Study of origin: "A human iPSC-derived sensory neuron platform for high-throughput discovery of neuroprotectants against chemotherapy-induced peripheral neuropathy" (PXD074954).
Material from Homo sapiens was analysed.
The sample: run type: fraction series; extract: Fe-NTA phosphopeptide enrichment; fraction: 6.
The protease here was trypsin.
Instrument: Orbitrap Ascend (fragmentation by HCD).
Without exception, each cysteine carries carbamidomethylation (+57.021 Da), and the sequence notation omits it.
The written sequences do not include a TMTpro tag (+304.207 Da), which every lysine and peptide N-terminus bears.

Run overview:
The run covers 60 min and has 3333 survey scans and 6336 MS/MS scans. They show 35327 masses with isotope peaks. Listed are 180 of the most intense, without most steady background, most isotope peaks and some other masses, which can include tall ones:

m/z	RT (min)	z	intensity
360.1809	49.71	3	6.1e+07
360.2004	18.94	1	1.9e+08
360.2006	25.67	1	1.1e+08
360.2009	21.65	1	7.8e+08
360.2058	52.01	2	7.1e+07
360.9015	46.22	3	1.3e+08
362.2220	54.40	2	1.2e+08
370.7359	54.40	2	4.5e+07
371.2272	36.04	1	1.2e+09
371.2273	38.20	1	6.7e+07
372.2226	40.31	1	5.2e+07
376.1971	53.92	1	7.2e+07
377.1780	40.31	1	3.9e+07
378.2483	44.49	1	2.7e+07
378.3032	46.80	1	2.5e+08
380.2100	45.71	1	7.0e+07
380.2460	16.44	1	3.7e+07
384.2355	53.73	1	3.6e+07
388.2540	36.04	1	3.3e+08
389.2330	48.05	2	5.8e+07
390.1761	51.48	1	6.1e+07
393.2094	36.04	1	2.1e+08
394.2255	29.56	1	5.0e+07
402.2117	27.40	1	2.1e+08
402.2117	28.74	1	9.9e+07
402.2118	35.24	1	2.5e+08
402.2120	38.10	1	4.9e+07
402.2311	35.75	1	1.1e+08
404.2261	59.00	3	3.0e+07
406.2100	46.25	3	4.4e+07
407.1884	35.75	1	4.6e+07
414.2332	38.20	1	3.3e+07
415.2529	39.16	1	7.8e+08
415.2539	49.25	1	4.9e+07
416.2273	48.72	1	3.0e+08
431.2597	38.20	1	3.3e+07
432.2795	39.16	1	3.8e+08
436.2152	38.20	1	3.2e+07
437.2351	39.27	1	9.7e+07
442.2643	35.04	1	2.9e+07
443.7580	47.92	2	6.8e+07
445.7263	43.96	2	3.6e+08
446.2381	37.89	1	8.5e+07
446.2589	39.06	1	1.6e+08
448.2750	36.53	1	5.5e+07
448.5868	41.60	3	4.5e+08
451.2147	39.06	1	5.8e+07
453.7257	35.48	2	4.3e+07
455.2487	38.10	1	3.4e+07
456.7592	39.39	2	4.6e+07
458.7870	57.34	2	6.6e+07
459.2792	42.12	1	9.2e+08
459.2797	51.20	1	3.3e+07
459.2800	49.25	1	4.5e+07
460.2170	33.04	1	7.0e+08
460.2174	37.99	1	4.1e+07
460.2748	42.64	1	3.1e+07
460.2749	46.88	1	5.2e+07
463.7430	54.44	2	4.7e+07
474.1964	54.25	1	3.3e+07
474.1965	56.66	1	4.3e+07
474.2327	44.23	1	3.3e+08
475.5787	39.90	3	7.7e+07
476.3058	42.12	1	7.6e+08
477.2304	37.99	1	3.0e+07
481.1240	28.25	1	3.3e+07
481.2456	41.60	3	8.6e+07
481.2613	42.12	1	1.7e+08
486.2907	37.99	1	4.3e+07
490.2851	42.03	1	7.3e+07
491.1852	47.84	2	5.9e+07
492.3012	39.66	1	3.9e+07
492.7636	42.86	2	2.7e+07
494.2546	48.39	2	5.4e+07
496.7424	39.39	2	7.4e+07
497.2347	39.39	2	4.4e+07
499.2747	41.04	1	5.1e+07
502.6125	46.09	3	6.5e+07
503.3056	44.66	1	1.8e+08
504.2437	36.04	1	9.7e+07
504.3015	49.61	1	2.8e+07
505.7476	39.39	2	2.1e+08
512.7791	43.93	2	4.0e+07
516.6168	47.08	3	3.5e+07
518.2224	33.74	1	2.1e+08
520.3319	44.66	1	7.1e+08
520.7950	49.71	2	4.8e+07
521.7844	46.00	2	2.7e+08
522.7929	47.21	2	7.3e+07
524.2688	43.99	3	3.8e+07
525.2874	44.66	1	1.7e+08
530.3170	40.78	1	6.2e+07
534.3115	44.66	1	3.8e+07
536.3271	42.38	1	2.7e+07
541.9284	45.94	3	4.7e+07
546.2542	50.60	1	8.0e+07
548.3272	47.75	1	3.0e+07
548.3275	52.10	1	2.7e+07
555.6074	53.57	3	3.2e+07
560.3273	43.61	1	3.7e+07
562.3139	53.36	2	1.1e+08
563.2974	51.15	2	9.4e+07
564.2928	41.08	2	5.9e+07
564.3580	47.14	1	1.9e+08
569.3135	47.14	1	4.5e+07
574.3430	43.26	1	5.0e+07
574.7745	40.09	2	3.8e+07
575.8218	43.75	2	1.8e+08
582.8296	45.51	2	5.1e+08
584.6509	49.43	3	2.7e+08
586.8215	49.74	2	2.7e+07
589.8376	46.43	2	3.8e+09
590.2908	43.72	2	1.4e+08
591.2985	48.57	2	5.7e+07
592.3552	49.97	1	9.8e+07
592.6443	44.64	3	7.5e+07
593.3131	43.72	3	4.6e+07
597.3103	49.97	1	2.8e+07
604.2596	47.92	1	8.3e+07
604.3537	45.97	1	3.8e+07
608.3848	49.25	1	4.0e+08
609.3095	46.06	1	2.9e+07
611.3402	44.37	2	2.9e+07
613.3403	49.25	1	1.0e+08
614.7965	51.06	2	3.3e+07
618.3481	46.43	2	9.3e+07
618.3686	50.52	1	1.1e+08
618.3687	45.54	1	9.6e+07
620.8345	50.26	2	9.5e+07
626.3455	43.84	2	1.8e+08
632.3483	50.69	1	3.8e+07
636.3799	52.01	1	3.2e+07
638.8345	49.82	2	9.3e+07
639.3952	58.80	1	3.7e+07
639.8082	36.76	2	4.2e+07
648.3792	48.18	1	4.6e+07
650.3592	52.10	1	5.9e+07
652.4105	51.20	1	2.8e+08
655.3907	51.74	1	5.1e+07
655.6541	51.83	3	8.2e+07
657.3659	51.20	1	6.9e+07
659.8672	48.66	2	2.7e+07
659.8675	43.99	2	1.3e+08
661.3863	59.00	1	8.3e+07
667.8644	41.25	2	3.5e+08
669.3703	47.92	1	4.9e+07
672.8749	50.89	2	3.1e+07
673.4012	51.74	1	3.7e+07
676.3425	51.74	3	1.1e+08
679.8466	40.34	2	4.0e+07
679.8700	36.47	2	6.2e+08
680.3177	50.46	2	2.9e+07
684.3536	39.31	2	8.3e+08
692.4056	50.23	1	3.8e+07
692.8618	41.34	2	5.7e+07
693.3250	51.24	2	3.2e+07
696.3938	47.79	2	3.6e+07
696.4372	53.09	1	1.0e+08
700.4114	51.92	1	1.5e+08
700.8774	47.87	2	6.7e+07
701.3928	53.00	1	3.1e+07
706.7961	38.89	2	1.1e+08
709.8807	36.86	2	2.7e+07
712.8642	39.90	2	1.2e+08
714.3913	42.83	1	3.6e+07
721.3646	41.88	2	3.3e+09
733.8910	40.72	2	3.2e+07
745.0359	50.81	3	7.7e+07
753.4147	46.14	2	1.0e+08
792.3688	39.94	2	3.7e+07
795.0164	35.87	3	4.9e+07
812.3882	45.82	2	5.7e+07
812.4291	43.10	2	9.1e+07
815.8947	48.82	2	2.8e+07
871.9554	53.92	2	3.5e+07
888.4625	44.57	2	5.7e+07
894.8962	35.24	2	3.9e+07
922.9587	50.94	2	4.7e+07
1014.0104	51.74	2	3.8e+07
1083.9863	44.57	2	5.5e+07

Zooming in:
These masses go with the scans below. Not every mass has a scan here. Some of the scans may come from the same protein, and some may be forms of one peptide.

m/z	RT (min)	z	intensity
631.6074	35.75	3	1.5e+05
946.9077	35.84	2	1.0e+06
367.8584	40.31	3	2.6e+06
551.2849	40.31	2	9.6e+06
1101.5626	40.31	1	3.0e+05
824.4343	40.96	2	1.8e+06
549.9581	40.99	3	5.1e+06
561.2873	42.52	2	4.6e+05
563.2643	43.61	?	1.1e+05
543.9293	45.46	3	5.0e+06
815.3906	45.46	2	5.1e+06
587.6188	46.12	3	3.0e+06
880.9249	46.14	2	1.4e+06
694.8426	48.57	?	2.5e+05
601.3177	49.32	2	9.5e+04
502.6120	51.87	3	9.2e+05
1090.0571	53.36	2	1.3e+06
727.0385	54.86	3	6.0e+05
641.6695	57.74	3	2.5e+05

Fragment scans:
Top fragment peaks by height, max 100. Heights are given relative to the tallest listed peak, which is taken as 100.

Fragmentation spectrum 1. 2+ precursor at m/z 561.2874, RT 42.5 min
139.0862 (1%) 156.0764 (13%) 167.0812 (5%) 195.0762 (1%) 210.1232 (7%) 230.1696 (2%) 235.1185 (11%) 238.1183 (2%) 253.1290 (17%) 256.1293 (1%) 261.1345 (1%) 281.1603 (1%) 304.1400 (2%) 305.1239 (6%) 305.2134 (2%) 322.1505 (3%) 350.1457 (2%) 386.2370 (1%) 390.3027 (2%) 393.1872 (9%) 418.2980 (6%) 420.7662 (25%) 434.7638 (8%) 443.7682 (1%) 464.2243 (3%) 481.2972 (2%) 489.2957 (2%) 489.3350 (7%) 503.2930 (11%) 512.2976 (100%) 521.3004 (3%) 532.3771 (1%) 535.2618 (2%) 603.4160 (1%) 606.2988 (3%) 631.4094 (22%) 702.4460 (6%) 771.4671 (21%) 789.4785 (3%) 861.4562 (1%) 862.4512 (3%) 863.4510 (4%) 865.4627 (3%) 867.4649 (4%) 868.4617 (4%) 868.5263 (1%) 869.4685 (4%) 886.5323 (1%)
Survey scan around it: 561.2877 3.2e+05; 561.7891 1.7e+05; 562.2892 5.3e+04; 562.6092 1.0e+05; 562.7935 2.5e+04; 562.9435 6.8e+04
Best hit: not identified

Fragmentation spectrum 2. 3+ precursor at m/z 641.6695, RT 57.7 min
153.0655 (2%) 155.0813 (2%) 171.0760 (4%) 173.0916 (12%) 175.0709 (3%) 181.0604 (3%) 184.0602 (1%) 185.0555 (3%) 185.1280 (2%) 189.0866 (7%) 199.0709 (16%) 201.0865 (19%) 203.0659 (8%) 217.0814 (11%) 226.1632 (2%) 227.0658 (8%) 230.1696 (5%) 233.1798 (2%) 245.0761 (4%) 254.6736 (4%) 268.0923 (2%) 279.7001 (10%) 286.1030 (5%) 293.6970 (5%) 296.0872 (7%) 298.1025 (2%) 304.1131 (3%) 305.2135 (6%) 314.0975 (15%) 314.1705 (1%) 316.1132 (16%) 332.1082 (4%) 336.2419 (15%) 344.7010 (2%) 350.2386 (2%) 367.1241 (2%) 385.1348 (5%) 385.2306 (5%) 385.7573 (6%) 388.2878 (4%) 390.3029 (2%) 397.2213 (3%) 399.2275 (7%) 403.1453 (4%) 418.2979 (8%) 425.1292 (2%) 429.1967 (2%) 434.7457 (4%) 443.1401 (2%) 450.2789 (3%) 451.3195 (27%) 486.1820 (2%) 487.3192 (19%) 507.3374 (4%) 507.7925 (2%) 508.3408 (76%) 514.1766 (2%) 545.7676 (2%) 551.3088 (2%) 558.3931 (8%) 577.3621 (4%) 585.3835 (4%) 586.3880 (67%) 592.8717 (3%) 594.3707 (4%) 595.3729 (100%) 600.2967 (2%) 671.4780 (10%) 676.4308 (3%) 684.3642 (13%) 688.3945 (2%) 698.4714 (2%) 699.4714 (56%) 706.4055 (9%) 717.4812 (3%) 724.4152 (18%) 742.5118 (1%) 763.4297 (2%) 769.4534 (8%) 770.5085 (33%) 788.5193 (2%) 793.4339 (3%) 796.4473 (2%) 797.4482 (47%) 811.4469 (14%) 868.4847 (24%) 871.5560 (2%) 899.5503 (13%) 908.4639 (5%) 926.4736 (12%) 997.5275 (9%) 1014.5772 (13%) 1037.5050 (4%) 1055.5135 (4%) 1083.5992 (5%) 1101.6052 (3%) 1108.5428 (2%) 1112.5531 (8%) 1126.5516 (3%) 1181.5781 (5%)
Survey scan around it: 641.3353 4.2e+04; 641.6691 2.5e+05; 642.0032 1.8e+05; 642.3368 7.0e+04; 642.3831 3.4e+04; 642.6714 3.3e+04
Best hit: LS[+79.9663]VIAEDSESGK (99%)
Source protein: Interleukin-10 receptor subunit beta (IL10RB, Q08334)
Annotation: {"173.0916": "int. AE-CO", "175.0709": "int. DS-CO", "185.0555": "int. DS-H2O", "185.1280": "int. IA", "189.0866": "int. SE-CO", "199.0709": "int. SE-H2O", "201.0865": "int. AE", "203.0659": "int. DS", "217.0814": "int. SE", "226.1632": "y1++", "227.0658": "int. ED-H2O", "245.0761": "int. ED", "254.6736": "y2++", "286.1030": "int. SES-H2O", "298.1025": "int. AED-H2O", "304.1131": "int. SES", "305.2135": "intact tag", "314.0975": "int. EDS-H2O", "314.1705": "int. IAE", "316.1132": "int. AED", "332.1082": "int. EDS", "390.3029": "a1+", "397.2213": "y5-H2O++", "403.1453": "int. AEDS", "418.2979": "b1+", "429.1967": "int. IAED", "451.3195": "y1+", "487.3192": "b2-H3PO4+", "508.3408": "y2+", "577.3621": "y3-H2O+", "586.3880": "b3-H3PO4+", "595.3729": "y3+", "684.3642": "b3+", "699.4714": "b4-H3PO4+", "706.4055": "y4-H2O+", "724.4152": "y4+", "769.4534": "a4+", "770.5085": "b5-H3PO4+", "793.4339": "y5-H2O+", "797.4482": "b4+", "811.4469": "y5+", "868.4847": "b5+", "899.5503": "b6-H3PO4+", "908.4639": "y6-H2O+", "926.4736": "y6+", "997.5275": "b6+", "1014.5772": "b7-H3PO4+", "1037.5050": "y7-H2O+", "1055.5135": "y7+", "1101.6052": "b8-H3PO4+", "1108.5428": "y8-H2O+", "1112.5531": "b7+", "1126.5516": "y8+", "1181.5781": "b8-H2O+"}

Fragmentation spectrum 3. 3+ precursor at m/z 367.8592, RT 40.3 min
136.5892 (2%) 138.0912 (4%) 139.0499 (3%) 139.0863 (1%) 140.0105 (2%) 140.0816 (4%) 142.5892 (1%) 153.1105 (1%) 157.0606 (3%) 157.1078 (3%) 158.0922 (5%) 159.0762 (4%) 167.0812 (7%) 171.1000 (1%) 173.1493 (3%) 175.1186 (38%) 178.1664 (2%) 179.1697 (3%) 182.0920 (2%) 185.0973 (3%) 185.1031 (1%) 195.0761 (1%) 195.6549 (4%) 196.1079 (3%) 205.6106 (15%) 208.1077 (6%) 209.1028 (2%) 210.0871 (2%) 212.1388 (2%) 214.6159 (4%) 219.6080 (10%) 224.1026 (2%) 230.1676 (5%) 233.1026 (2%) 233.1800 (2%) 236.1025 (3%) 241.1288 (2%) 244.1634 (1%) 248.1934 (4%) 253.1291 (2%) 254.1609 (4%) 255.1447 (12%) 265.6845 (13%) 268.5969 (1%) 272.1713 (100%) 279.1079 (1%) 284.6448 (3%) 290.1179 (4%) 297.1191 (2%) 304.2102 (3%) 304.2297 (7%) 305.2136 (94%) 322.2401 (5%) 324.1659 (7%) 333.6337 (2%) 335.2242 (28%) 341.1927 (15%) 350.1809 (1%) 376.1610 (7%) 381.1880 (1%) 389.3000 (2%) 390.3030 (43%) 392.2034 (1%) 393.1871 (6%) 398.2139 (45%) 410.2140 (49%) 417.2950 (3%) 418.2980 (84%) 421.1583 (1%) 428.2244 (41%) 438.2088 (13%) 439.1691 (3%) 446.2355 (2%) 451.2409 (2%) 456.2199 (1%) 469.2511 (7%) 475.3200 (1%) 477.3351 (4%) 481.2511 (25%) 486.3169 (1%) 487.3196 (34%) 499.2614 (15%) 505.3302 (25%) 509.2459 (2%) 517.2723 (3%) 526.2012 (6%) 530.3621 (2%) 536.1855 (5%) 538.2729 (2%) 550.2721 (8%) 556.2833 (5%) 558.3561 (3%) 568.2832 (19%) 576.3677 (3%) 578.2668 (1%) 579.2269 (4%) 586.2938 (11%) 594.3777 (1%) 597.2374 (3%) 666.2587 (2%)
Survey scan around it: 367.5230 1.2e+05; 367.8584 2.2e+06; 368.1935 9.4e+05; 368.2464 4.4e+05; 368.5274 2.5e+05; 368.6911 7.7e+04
Best hit: ISASS[+79.9663]PR (80%); alternatively LSASS[+79.9663]PR (20%)
Source protein: Arf-GAP with GTPase, ANK repeat and PH domain-containing protein 2 (AGAP2, Q99490) (or a close relative)
Annotation (best match): {"136.5892": "y2++", "157.1078": "y1-H2O+", "158.0922": "y1-NH3+", "159.0762": "int. SA", "171.1000": "y3-H3PO4++", "175.1186": "y1+", "214.6159": "y4-H3PO4++", "254.1609": "y2-H2O+", "255.1447": "y2-NH3+", "272.1713": "y2+", "290.1179": "y5-H2O++", "305.2136": "intact tag", "333.6337": "y6-H2O++", "341.1927": "y3-H3PO4+", "390.3030": "a1+", "418.2980": "b1+", "421.1583": "y3-H2O+", "428.2244": "y4-H3PO4+", "439.1691": "y3+", "477.3351": "a2+", "487.3196": "b2-H2O+", "499.2614": "y5-H3PO4+", "505.3302": "b2+", "526.2012": "y4+", "558.3561": "b3-H2O+", "576.3677": "b3+", "579.2269": "y5-H2O+", "586.2938": "y6-H3PO4+", "597.2374": "y5+", "666.2587": "y6-H2O+"}

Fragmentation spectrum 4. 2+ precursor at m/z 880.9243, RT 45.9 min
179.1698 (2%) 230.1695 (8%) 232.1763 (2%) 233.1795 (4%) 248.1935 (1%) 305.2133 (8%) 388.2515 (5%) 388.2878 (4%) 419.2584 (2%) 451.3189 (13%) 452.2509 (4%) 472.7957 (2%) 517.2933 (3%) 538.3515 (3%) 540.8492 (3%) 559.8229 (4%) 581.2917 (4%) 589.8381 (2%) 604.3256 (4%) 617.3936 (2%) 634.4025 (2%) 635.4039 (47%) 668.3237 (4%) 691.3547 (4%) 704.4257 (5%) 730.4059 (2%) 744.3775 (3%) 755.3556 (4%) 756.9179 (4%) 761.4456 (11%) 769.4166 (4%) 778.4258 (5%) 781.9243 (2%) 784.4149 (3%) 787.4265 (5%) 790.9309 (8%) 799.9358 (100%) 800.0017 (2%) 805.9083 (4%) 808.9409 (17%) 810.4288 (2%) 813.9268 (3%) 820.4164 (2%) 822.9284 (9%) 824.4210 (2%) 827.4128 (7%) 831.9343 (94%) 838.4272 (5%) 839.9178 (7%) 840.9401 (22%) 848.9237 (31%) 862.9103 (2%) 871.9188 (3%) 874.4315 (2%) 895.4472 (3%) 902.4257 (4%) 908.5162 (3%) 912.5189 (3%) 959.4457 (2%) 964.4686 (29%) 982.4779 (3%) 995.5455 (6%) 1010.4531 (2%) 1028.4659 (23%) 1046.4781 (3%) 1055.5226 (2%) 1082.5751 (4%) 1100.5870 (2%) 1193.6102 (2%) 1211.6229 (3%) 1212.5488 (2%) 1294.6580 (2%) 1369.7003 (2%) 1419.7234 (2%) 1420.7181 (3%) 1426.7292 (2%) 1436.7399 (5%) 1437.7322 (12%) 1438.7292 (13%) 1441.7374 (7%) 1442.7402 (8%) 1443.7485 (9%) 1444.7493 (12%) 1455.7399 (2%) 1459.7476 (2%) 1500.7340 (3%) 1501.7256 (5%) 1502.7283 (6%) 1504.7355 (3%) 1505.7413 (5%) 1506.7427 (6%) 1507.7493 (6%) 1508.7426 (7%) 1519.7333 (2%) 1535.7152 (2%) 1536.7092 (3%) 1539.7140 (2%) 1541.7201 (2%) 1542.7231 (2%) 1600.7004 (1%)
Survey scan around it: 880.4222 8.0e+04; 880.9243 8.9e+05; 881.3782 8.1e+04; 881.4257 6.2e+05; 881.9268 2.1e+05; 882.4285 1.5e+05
Best hit: M[+15.9949]ESSFGS[+79.9663]PSK (99%)
Source protein: Activating transcription factor 7-interacting protein 1 (ATF7IP, Q6VMQ6)
Annotation: {"305.2133": "intact tag", "451.3189": "y1+", "452.2509": "b1+", "517.2933": "b2-CH4SO+", "538.3515": "y2+", "581.2917": "b2+", "604.3256": "b3-CH4SO+", "617.3936": "y3-H2O+", "635.4039": "y3+", "668.3237": "b3+", "691.3547": "b4-CH4SO+", "704.4257": "y4-H3PO4+", "755.3556": "b4+", "761.4456": "y5-H3PO4+", "831.9343": "prec-H3PO4++", "838.4272": "b5-CH4SO+", "848.9237": "prec-CH4SO++", "871.9188": "prec-H2O++", "874.4315": "a5+", "895.4472": "b6-CH4SO+", "902.4257": "b5+", "908.5162": "y6-H3PO4+", "959.4457": "b6+", "995.5455": "y7-H3PO4+", "1028.4659": "b7-H3PO4+", "1082.5751": "y8-H3PO4+", "1211.6229": "y9-H3PO4+", "1212.5488": "b9-H3PO4+"}

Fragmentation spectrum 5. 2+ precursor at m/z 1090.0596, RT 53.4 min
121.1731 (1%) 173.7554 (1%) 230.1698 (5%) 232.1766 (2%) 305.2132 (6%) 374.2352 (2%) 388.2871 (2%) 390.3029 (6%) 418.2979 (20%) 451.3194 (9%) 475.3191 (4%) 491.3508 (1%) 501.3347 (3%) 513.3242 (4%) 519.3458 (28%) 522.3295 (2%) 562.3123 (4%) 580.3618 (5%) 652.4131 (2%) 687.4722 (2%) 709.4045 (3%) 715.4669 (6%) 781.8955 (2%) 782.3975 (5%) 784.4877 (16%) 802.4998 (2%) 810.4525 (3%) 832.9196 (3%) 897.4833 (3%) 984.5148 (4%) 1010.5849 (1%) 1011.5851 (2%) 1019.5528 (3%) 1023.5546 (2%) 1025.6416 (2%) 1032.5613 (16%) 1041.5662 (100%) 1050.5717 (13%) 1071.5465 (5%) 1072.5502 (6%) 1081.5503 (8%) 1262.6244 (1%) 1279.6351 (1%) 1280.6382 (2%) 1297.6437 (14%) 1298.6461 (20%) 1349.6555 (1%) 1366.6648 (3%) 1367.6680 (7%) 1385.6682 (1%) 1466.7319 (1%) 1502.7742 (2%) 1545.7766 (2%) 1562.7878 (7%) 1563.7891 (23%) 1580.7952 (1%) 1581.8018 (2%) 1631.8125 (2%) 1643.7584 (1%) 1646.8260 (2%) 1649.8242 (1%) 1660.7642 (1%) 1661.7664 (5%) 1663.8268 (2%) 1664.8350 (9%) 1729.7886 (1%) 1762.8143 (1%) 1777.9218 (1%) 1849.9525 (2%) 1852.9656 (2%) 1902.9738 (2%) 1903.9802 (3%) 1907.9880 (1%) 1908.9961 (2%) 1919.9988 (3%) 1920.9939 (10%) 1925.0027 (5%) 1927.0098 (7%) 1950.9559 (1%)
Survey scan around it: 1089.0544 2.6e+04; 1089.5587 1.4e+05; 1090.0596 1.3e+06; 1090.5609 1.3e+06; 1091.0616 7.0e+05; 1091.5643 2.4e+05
Best hit: LTPVS[+79.9663]PESSSTEEK (99%)
Source protein: Sequestosome-1 (SQSTM1, Q13501)
Annotation: {"305.2132": "intact tag", "390.3029": "a1+", "418.2979": "b1+", "451.3194": "y1+", "491.3508": "a2+", "501.3347": "b2-H2O+", "519.3458": "b2+", "580.3618": "y2+", "687.4722": "a4+", "709.4045": "y3+", "715.4669": "b4+", "781.8955": "y12-H3PO4++", "784.4877": "b5-H3PO4+", "810.4525": "y4+", "897.4833": "y5+", "984.5148": "y6+", "1010.5849": "b7-H3PO4+", "1011.5851": "b7-H3PO4+ 13C", "1071.5465": "y7+", "1072.5502": "y7+ 13C", "1081.5503": "prec-NH3++", "1279.6351": "y9-H2O+", "1297.6437": "y9+", "1298.6461": "y9+ 13C", "1366.6648": "y10-H3PO4+", "1562.7878": "y12-H3PO4+", "1660.7642": "y12+", "1663.8268": "y13-H3PO4+"}

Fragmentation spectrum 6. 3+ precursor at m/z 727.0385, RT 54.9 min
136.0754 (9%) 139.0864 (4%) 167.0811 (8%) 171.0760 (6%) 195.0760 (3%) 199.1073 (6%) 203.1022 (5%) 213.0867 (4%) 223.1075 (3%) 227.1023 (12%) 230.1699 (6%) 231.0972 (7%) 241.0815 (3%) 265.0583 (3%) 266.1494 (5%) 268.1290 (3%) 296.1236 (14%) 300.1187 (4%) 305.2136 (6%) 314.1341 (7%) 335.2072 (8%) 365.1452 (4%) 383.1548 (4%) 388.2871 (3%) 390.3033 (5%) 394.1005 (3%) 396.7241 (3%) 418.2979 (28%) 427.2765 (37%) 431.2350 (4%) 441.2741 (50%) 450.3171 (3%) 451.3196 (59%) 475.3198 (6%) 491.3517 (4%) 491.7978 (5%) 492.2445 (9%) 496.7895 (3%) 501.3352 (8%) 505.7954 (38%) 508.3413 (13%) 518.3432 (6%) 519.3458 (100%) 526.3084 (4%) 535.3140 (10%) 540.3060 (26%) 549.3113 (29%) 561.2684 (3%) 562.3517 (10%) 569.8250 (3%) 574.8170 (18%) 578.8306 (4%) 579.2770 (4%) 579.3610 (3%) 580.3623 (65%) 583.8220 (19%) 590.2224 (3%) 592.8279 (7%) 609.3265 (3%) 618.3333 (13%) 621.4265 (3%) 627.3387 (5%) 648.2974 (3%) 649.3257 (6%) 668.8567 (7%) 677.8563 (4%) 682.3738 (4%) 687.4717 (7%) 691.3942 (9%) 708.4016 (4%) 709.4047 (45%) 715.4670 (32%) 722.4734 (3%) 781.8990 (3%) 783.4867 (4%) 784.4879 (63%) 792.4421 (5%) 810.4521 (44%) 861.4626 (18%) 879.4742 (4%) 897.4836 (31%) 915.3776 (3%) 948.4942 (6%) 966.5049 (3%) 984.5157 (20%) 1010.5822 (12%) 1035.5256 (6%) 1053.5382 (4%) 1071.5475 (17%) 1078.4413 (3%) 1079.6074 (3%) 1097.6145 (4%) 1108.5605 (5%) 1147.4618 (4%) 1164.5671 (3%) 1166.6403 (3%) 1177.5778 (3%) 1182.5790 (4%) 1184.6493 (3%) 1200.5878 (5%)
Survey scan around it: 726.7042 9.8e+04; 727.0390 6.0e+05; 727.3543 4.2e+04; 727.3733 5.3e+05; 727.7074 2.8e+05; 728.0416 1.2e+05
The same neutral mass as scan 5, in a different charge state. The peaks in common include that scan's b4+, y1+, y2+, y3+, y4+, y5+, y6+ and y7+.
Best hit: LTPVS[+79.9663]PESSSTEEK (99%)
Source protein: Sequestosome-1 (SQSTM1, Q13501)
Annotation: {"199.1073": "int. TP", "203.1022": "int. TE-CO", "213.0867": "int. TE-H2O", "227.1023": "int. PE", "231.0972": "int. TE", "265.0583": "int. S[+79.9663]P", "296.1236": "int. PES-H2O", "305.2136": "intact tag", "314.1341": "int. PES", "390.3033": "a1+", "394.1005": "int. S[+79.9663]PE", "396.7241": "y4-H2O++", "418.2979": "b1+", "451.3196": "y1+", "491.3517": "a2+", "501.3352": "b2-H2O+", "519.3458": "b2+", "562.3517": "y2-H2O+", "580.3623": "y2+", "590.2224": "int. PVS[+79.9663]PE", "649.3257": "y9++", "687.4717": "a4+", "691.3942": "y3-H2O+", "709.4047": "y3+", "715.4670": "b4+", "781.8990": "y12-H3PO4++", "784.4879": "b5-H3PO4+", "792.4421": "y4-H2O+", "810.4521": "y4+", "879.4742": "y5-H2O+", "897.4836": "y5+", "966.5049": "y6-H2O+", "984.5157": "y6+", "1010.5822": "b7-H3PO4+", "1053.5382": "y7-H2O+", "1071.5475": "y7+", "1097.6145": "b8-H3PO4+", "1108.5605": "b7+", "1177.5778": "b8-H2O+", "1182.5790": "y8-H2O+", "1184.6493": "b9-H3PO4+", "1200.5878": "y8+"}

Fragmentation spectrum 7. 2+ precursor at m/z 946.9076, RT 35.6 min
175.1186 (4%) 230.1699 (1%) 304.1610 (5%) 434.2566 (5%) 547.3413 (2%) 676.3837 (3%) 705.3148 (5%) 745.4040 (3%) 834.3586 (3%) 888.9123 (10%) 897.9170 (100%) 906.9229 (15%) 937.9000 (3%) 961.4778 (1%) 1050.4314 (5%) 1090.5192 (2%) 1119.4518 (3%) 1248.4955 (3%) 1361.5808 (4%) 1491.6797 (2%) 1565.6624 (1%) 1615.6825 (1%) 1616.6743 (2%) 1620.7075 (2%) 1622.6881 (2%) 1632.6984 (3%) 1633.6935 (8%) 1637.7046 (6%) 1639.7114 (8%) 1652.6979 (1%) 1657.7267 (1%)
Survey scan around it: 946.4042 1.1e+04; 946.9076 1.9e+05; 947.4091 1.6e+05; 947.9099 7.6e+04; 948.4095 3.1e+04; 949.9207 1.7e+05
Best hit: ELES[+79.9663]SEEGGSAEER (95%)
Source protein: Protein Njmu-R1 (C17orf75, Q9HAS0)
Annotation: {"175.1186": "y1+", "304.1610": "y2+", "434.2566": "b1+", "547.3413": "b2+", "676.3837": "b3+", "705.3148": "y7+", "745.4040": "b4-H3PO4+", "834.3586": "y8+", "897.9170": "prec-H3PO4++", "937.9000": "prec-H2O++", "961.4778": "b6-H3PO4+", "1050.4314": "y10+", "1090.5192": "b7-H3PO4+", "1119.4518": "y11-H3PO4+", "1248.4955": "y12-H3PO4+", "1361.5808": "y13-H3PO4+", "1491.6797": "b12-H3PO4+", "1620.7075": "b13-H3PO4+"}

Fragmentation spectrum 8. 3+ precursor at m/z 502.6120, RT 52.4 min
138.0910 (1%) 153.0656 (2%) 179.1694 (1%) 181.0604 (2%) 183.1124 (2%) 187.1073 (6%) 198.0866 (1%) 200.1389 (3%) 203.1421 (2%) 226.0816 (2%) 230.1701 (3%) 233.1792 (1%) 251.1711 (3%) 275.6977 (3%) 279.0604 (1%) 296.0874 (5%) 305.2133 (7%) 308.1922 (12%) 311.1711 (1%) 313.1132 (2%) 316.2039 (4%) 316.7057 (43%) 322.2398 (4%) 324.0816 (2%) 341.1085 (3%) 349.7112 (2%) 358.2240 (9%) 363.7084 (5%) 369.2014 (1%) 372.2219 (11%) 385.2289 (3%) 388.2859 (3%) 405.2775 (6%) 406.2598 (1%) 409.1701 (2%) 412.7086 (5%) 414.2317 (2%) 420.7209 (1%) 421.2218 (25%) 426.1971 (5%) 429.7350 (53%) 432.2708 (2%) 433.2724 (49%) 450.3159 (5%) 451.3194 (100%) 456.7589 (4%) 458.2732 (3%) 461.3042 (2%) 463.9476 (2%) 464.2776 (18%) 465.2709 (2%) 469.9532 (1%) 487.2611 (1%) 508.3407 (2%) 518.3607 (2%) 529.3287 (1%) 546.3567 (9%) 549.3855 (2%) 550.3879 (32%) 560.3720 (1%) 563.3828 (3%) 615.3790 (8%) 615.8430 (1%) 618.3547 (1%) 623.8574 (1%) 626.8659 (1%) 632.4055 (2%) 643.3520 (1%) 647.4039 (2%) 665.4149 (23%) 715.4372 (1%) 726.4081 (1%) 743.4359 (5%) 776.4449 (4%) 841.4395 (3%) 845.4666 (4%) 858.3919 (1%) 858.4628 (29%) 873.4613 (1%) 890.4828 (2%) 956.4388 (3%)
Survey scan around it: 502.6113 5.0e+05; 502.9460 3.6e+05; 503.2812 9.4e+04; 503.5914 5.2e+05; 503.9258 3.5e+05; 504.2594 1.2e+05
Best hit: QIS[+79.9663]QDVK (99%)
Source protein: AMP deaminase 2 (AMPD2, Q01433)
Annotation: {"275.6977": "y2++", "305.2133": "intact tag", "405.2775": "a1+", "433.2724": "b1+", "451.3194": "y1+", "469.9532": "prec-H3PO4+++", "518.3607": "a2+", "529.3287": "b2-NH3+", "546.3567": "b2+", "550.3879": "y2+", "615.3790": "b3-H3PO4+", "647.4039": "y3-H2O+", "665.4149": "y3+", "743.4359": "b4-H3PO4+", "776.4449": "y4-NH3+", "858.4628": "b5-H3PO4+", "956.4388": "b5+"}

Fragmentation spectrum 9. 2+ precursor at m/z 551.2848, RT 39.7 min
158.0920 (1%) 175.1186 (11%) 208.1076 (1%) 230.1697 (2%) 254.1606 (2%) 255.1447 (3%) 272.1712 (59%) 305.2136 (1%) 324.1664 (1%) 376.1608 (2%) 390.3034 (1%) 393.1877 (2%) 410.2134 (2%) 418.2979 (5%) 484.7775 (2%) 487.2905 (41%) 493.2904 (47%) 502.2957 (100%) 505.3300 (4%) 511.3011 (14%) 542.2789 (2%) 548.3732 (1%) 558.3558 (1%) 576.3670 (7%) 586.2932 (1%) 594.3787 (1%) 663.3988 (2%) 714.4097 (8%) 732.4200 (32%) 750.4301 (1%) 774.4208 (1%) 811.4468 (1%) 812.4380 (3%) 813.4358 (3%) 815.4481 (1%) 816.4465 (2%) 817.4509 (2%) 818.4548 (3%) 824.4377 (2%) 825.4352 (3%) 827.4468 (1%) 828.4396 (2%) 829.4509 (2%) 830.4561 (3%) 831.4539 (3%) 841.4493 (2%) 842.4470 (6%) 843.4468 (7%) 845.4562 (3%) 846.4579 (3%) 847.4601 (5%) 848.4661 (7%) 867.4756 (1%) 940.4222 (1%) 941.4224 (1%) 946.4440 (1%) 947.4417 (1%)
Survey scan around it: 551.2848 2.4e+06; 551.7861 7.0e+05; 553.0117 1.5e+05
Best hit: ISASS[+79.9663]PR (80%); alternatively LSASS[+79.9663]PR (20%)
Source protein: Arf-GAP with GTPase, ANK repeat and PH domain-containing protein 2 (AGAP2, Q99490) (or a close relative)
Annotation (best match): {"158.0920": "y1-NH3+", "175.1186": "y1+", "254.1606": "y2-H2O+", "255.1447": "y2-NH3+", "272.1712": "y2+", "305.2136": "intact tag", "390.3034": "a1+", "418.2979": "b1+", "502.2957": "prec-H3PO4++", "505.3300": "b2+", "542.2789": "prec-H2O++", "548.3732": "a3+", "558.3558": "b3-H2O+", "576.3670": "b3+", "586.2932": "y6-H3PO4+", "663.3988": "b4+", "732.4200": "b5-H3PO4+"}

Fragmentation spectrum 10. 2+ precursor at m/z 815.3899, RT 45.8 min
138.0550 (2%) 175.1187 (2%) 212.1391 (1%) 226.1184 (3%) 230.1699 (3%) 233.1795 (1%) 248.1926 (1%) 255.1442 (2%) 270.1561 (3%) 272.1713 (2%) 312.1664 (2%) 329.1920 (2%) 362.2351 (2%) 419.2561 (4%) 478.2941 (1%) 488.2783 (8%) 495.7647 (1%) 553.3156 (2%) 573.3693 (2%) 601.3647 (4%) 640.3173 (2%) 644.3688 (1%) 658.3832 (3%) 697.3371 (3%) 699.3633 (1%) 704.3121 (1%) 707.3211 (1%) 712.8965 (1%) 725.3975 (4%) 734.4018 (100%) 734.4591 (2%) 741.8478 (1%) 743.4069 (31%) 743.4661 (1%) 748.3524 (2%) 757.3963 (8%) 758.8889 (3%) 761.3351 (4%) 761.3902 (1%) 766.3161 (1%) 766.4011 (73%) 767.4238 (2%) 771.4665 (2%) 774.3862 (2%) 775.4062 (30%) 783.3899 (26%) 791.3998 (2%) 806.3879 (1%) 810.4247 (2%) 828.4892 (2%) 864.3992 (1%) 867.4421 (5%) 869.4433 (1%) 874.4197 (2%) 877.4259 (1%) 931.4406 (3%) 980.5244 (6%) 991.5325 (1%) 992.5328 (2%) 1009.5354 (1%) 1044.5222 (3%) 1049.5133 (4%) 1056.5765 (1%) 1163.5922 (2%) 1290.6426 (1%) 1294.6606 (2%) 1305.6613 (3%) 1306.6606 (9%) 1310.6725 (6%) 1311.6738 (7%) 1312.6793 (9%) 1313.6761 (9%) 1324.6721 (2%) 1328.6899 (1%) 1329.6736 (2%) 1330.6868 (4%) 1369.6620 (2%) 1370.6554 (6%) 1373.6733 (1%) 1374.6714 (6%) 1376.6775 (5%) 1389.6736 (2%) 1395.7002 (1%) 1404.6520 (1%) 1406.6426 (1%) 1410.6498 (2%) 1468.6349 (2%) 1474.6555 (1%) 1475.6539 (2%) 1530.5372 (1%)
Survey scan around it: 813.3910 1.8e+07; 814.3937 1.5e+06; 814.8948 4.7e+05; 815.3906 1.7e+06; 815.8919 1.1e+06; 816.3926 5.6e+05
Best hit: GGS[+79.9663]LGLGGGGGM[+15.9949]GPR (99%)
Source protein: Ephrin-B3 (EFNB3, Q15768)
Annotation: {"175.1187": "y1+", "255.1442": "y2-NH3+", "272.1713": "y2+", "312.1664": "y3-NH3+", "329.1920": "y3+", "362.2351": "b1+", "419.2561": "b2+", "488.2783": "b3-H3PO4+", "601.3647": "b4-H3PO4+", "640.3173": "y8-CH4SO+", "658.3832": "b5-H3PO4+", "697.3371": "y9-CH4SO+", "704.3121": "y8+", "761.3351": "y9+", "766.4011": "prec-H3PO4++", "771.4665": "b6-H3PO4+", "783.3899": "prec-CH4SO++", "806.3879": "prec-H2O++", "810.4247": "y10-CH4SO+", "828.4892": "b7-H3PO4+", "867.4421": "y11-CH4SO+", "869.4433": "b6+", "874.4197": "y10+", "931.4406": "y11+", "980.5244": "y12-CH4SO+", "1044.5222": "y12+", "1056.5765": "b11-H3PO4+"}

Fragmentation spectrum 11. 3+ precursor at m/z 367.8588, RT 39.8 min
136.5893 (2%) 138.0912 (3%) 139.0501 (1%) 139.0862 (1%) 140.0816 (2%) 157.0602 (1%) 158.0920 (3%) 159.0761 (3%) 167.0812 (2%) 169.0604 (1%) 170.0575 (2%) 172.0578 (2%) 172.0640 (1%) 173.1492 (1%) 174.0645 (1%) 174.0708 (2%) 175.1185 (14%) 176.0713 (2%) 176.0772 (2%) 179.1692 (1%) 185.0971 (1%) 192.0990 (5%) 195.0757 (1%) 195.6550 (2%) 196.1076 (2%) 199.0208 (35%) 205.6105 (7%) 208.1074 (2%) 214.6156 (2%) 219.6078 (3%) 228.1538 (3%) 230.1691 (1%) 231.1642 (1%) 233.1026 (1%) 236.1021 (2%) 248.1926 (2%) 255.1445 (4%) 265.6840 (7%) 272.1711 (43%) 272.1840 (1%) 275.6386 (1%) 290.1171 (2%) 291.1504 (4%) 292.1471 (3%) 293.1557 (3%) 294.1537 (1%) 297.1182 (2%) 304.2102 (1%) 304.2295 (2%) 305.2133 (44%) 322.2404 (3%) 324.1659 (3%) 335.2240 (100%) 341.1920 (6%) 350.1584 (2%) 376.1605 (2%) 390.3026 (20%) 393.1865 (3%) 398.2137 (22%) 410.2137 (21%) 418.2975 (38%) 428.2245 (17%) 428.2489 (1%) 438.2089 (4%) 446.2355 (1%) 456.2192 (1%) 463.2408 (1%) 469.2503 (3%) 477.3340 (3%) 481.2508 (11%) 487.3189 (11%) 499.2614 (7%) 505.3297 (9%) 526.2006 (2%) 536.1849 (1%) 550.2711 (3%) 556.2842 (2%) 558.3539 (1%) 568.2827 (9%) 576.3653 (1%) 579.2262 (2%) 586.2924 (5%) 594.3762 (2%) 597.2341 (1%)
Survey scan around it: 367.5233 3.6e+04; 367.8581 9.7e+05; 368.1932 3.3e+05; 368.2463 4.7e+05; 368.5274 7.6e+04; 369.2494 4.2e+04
Best hit: LSASS[+79.9663]PR (85%); alternatively ISAS[+79.9663]SPR (10%)
Source protein: Arf-GAP with GTPase, ANK repeat and PH domain-containing protein 2 (AGAP2, Q99490) (or a close relative)
Annotation (best match): {"136.5893": "y2++", "158.0920": "y1-NH3+", "175.1185": "y1+", "176.0713": "y4+++", "214.6156": "y4-H3PO4++", "255.1445": "y2-NH3+", "272.1711": "y2+", "290.1171": "y5-H2O++", "305.2133": "intact tag", "341.1920": "y3-H3PO4+", "390.3026": "a1+", "418.2975": "b1+", "428.2245": "y4-H3PO4+", "477.3340": "a2+", "487.3189": "b2-H2O+", "499.2614": "y5-H3PO4+", "505.3297": "b2+", "526.2006": "y4+", "558.3539": "b3-H2O+", "576.3653": "b3+", "579.2262": "y5-H2O+", "586.2924": "y6-H3PO4+", "597.2341": "y5+"}

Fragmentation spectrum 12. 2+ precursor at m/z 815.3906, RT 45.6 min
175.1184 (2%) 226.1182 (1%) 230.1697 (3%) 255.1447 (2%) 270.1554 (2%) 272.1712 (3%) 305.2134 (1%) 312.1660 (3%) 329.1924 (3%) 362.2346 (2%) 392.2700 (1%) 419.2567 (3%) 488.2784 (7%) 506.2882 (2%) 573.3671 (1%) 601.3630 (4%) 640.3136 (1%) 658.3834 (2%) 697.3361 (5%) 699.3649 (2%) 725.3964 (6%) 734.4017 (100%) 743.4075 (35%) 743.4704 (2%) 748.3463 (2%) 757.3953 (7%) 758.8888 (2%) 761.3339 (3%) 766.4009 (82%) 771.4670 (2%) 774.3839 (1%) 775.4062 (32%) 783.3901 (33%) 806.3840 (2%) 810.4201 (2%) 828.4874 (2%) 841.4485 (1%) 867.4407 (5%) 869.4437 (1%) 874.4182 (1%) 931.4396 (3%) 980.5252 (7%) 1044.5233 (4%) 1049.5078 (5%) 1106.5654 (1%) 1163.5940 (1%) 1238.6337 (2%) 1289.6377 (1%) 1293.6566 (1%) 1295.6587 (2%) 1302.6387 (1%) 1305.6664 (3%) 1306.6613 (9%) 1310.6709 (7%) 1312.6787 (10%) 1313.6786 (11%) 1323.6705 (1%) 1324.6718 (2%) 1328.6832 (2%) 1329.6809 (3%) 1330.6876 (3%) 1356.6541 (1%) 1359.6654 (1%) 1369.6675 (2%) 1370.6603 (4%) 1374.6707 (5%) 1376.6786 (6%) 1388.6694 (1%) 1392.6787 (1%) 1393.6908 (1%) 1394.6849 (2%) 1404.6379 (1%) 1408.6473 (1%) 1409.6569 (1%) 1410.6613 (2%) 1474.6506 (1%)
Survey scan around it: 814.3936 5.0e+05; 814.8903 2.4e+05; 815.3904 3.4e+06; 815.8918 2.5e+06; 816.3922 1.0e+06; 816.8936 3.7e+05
The same precursor as scan 10 and at about the same time. The peaks in common include scan 10's b6+, y1+, y2+, y3+, y9+, y10+, y11+ and y12+.
Best hit: GGS[+79.9663]LGLGGGGGM[+15.9949]GPR (99%)
Source protein: Ephrin-B3 (EFNB3, Q15768)
Annotation: {"175.1184": "y1+", "255.1447": "y2-NH3+", "272.1712": "y2+", "305.2134": "intact tag", "312.1660": "y3-NH3+", "329.1924": "y3+", "362.2346": "b1+", "419.2567": "b2+", "488.2784": "b3-H3PO4+", "601.3630": "b4-H3PO4+", "640.3136": "y8-CH4SO+", "658.3834": "b5-H3PO4+", "697.3361": "y9-CH4SO+", "761.3339": "y9+", "766.4009": "prec-H3PO4++", "771.4670": "b6-H3PO4+", "783.3901": "prec-CH4SO++", "806.3840": "prec-H2O++", "810.4201": "y10-CH4SO+", "828.4874": "b7-H3PO4+", "841.4485": "a6+", "867.4407": "y11-CH4SO+", "869.4437": "b6+", "874.4182": "y10+", "931.4396": "y11+", "980.5252": "y12-CH4SO+", "1044.5233": "y12+"}

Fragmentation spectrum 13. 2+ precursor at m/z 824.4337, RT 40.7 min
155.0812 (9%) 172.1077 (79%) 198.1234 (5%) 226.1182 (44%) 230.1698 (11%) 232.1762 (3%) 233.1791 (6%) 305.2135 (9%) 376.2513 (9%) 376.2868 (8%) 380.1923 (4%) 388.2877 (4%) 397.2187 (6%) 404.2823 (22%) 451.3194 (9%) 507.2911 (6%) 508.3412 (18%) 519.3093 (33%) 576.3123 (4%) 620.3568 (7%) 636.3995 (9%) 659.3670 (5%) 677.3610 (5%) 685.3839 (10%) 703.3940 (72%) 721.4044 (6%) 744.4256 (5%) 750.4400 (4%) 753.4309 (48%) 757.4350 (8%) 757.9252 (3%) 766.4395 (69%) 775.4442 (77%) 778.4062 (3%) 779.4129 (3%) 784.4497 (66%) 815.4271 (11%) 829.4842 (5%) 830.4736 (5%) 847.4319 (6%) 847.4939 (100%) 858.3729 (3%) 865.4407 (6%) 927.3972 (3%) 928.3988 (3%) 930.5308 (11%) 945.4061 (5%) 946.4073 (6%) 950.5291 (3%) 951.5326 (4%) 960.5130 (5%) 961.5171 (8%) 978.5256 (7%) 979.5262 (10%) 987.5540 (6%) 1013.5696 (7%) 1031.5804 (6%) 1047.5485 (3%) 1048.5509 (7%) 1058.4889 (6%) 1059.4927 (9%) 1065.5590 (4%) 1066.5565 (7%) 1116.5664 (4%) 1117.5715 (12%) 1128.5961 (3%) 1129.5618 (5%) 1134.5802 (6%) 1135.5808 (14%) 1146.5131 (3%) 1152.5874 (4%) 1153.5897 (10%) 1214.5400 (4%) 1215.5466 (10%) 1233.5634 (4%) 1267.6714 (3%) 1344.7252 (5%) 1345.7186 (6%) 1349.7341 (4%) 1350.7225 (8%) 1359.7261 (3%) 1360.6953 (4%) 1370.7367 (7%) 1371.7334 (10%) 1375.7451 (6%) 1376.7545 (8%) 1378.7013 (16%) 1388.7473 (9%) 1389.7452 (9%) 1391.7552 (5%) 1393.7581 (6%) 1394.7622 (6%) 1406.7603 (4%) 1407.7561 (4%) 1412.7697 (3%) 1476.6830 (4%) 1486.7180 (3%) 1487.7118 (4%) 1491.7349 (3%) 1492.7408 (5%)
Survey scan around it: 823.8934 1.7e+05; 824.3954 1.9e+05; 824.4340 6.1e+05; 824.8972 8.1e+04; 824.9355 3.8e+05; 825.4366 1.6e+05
Best hit: VDTT[+79.9663]PNQGK (99%)
Source protein: Ribosome-binding protein 1 (RRBP1, Q9P2E9)
Annotation: {"305.2135": "intact tag", "376.2868": "a1+", "404.2823": "b1+", "451.3194": "y1+", "508.3412": "y2+", "519.3093": "b2+", "620.3568": "b3+", "636.3995": "y3+", "703.3940": "b4-H3PO4+", "750.4400": "y4+", "775.4442": "prec-H3PO4++", "815.4271": "prec-H2O++", "830.4736": "y5-NH3+", "847.4939": "y5+", "930.5308": "y6-H3PO4+", "1031.5804": "y7-H3PO4+", "1129.5618": "y7+"}

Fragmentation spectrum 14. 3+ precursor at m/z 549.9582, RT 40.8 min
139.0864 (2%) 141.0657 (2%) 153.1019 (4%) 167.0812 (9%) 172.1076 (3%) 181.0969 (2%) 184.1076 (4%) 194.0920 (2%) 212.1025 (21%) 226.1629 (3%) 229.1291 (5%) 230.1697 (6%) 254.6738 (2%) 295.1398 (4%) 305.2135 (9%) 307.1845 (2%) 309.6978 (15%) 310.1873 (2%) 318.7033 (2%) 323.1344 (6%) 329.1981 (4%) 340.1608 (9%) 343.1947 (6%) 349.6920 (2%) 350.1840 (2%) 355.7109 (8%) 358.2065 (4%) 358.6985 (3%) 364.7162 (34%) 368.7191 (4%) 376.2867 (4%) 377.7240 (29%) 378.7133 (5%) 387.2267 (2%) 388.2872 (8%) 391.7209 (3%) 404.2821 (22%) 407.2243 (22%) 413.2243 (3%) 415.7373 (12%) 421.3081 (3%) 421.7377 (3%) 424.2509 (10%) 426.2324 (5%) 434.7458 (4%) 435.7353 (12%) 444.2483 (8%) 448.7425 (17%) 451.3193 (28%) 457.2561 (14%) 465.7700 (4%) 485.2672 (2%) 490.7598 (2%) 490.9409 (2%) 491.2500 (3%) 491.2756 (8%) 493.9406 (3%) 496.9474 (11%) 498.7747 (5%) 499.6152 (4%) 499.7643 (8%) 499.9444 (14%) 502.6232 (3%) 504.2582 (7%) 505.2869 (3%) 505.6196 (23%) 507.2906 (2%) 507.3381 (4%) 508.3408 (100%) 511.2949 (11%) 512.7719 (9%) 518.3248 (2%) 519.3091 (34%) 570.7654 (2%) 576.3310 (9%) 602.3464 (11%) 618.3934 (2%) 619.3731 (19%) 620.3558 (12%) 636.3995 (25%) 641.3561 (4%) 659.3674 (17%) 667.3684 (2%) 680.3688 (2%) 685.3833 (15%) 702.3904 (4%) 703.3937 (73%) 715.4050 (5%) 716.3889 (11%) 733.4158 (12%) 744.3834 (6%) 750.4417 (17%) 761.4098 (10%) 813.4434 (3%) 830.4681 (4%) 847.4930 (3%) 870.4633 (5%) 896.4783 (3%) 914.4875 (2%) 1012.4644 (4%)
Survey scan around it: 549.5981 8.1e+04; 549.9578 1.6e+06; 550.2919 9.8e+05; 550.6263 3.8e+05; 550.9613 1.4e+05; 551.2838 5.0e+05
The same neutral mass as scan 13, at another charge and at about the same time. Recurring here: that scan's b1+, b2+, b3+, y1+, y2+, y3+, y4+ and y5+.
Best hit: VDTT[+79.9663]PNQGK (98%)
Source protein: Ribosome-binding protein 1 (RRBP1, Q9P2E9)
Annotation: {"184.1076": "int. PN-CO", "212.1025": "int. PN", "226.1629": "y1++", "254.6738": "y2++", "305.2135": "intact tag", "310.1873": "y3-NH3++", "318.7033": "y3++", "340.1608": "int. PNQ", "376.2867": "a1+", "404.2821": "b1+", "415.7373": "y5-NH3++", "424.2509": "y5++", "451.3193": "y1+", "465.7700": "y6-H3PO4++", "508.3408": "y2+", "519.3091": "b2+", "602.3464": "b3-H2O+", "619.3731": "y3-NH3+", "620.3558": "b3+", "636.3995": "y3+", "703.3937": "b4-H3PO4+", "733.4158": "y4-NH3+", "750.4417": "y4+", "830.4681": "y5-NH3+", "847.4930": "y5+", "914.4875": "b6-H3PO4+", "1012.4644": "b6+"}

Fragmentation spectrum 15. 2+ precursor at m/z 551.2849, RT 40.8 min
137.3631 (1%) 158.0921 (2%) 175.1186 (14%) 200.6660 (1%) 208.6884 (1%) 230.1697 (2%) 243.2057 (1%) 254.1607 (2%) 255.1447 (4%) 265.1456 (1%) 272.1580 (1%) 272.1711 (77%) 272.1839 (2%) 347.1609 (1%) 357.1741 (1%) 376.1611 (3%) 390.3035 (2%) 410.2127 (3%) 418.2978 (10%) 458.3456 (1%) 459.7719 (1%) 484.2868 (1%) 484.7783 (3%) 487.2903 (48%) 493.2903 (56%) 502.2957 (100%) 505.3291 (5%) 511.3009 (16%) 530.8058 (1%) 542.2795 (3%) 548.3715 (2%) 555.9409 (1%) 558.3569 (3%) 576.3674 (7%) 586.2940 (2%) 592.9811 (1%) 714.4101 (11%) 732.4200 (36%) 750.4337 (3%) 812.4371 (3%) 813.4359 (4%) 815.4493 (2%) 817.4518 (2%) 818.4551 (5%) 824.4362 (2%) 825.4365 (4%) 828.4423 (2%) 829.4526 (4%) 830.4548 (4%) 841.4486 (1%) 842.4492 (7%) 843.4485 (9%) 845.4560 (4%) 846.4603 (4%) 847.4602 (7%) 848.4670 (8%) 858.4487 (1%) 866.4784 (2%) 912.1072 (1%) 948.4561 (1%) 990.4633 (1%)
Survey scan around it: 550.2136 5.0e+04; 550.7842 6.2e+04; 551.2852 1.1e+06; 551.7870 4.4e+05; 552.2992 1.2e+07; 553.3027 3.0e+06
Same neutral mass as scan 11, in a different charge state. The peaks in common include scan 11's b1+, b2+, b3+, y1+ and y2+.
Best hit: LSASS[+79.9663]PR (90%)
Source protein: Arf-GAP with GTPase, ANK repeat and PH domain-containing protein 2 (AGAP2, Q99490) (or a close relative)
Annotation: {"158.0921": "y1-NH3+", "175.1186": "y1+", "254.1607": "y2-H2O+", "255.1447": "y2-NH3+", "272.1711": "y2+", "390.3035": "a1+", "418.2978": "b1+", "502.2957": "prec-H3PO4++", "505.3291": "b2+", "542.2795": "prec-H2O++", "548.3715": "a3+", "558.3569": "b3-H2O+", "576.3674": "b3+", "586.2940": "y6-H3PO4+", "732.4200": "b5-H3PO4+"}

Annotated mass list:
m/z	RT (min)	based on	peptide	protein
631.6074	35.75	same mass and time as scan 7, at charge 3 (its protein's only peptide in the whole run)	ELES[+79.9663]SEEGGSAEER	C17orf75 (rests on one peptide)
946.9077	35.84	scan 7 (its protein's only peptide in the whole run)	ELES[+79.9663]SEEGGSAEER	C17orf75 (rests on one peptide)
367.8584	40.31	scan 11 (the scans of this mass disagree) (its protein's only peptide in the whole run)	LSASS[+79.9663]PR (site uncertain)	AGAP2 (or a close relative) (rests on one peptide)
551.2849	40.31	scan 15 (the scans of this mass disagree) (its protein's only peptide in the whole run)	LSASS[+79.9663]PR	AGAP2 (or a close relative) (rests on one peptide)
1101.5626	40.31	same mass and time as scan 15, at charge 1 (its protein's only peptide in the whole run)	LSASS[+79.9663]PR	AGAP2 (or a close relative) (rests on one peptide)
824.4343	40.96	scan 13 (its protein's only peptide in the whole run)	VDTT[+79.9663]PNQGK	RRBP1 (rests on one peptide)
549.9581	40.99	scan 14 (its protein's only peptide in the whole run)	VDTT[+79.9663]PNQGK	RRBP1 (rests on one peptide)
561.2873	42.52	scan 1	no label	-
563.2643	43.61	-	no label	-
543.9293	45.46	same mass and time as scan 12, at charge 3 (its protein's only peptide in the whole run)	GGS[+79.9663]LGLGGGGGM[+15.9949]GPR	EFNB3 (rests on one peptide)
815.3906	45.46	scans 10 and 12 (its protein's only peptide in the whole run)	GGS[+79.9663]LGLGGGGGM[+15.9949]GPR	EFNB3 (rests on one peptide)
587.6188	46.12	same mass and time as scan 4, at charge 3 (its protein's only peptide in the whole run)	M[+15.9949]ESSFGS[+79.9663]PSK	ATF7IP (rests on one peptide)
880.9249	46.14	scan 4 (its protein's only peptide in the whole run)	M[+15.9949]ESSFGS[+79.9663]PSK	ATF7IP (rests on one peptide)
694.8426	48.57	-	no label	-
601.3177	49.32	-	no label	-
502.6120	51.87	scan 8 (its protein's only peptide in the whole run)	QIS[+79.9663]QDVK	AMPD2 (rests on one peptide)
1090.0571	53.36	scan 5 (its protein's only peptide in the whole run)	LTPVS[+79.9663]PESSSTEEK	SQSTM1 (rests on one peptide)
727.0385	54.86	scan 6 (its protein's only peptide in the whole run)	LTPVS[+79.9663]PESSSTEEK	SQSTM1 (rests on one peptide)
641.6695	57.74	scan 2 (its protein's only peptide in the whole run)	LS[+79.9663]VIAEDSESGK	IL10RB (rests on one peptide)

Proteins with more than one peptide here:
- Scans 3, 9, 11 and 15: 2 peptides of Arf-GAP with GTPase, ANK repeat and PH domain-containing protein 2 (AGAP2, Q99490). These scans cover residues 519-525 of its 1192 residues. Each could also come from a close relative.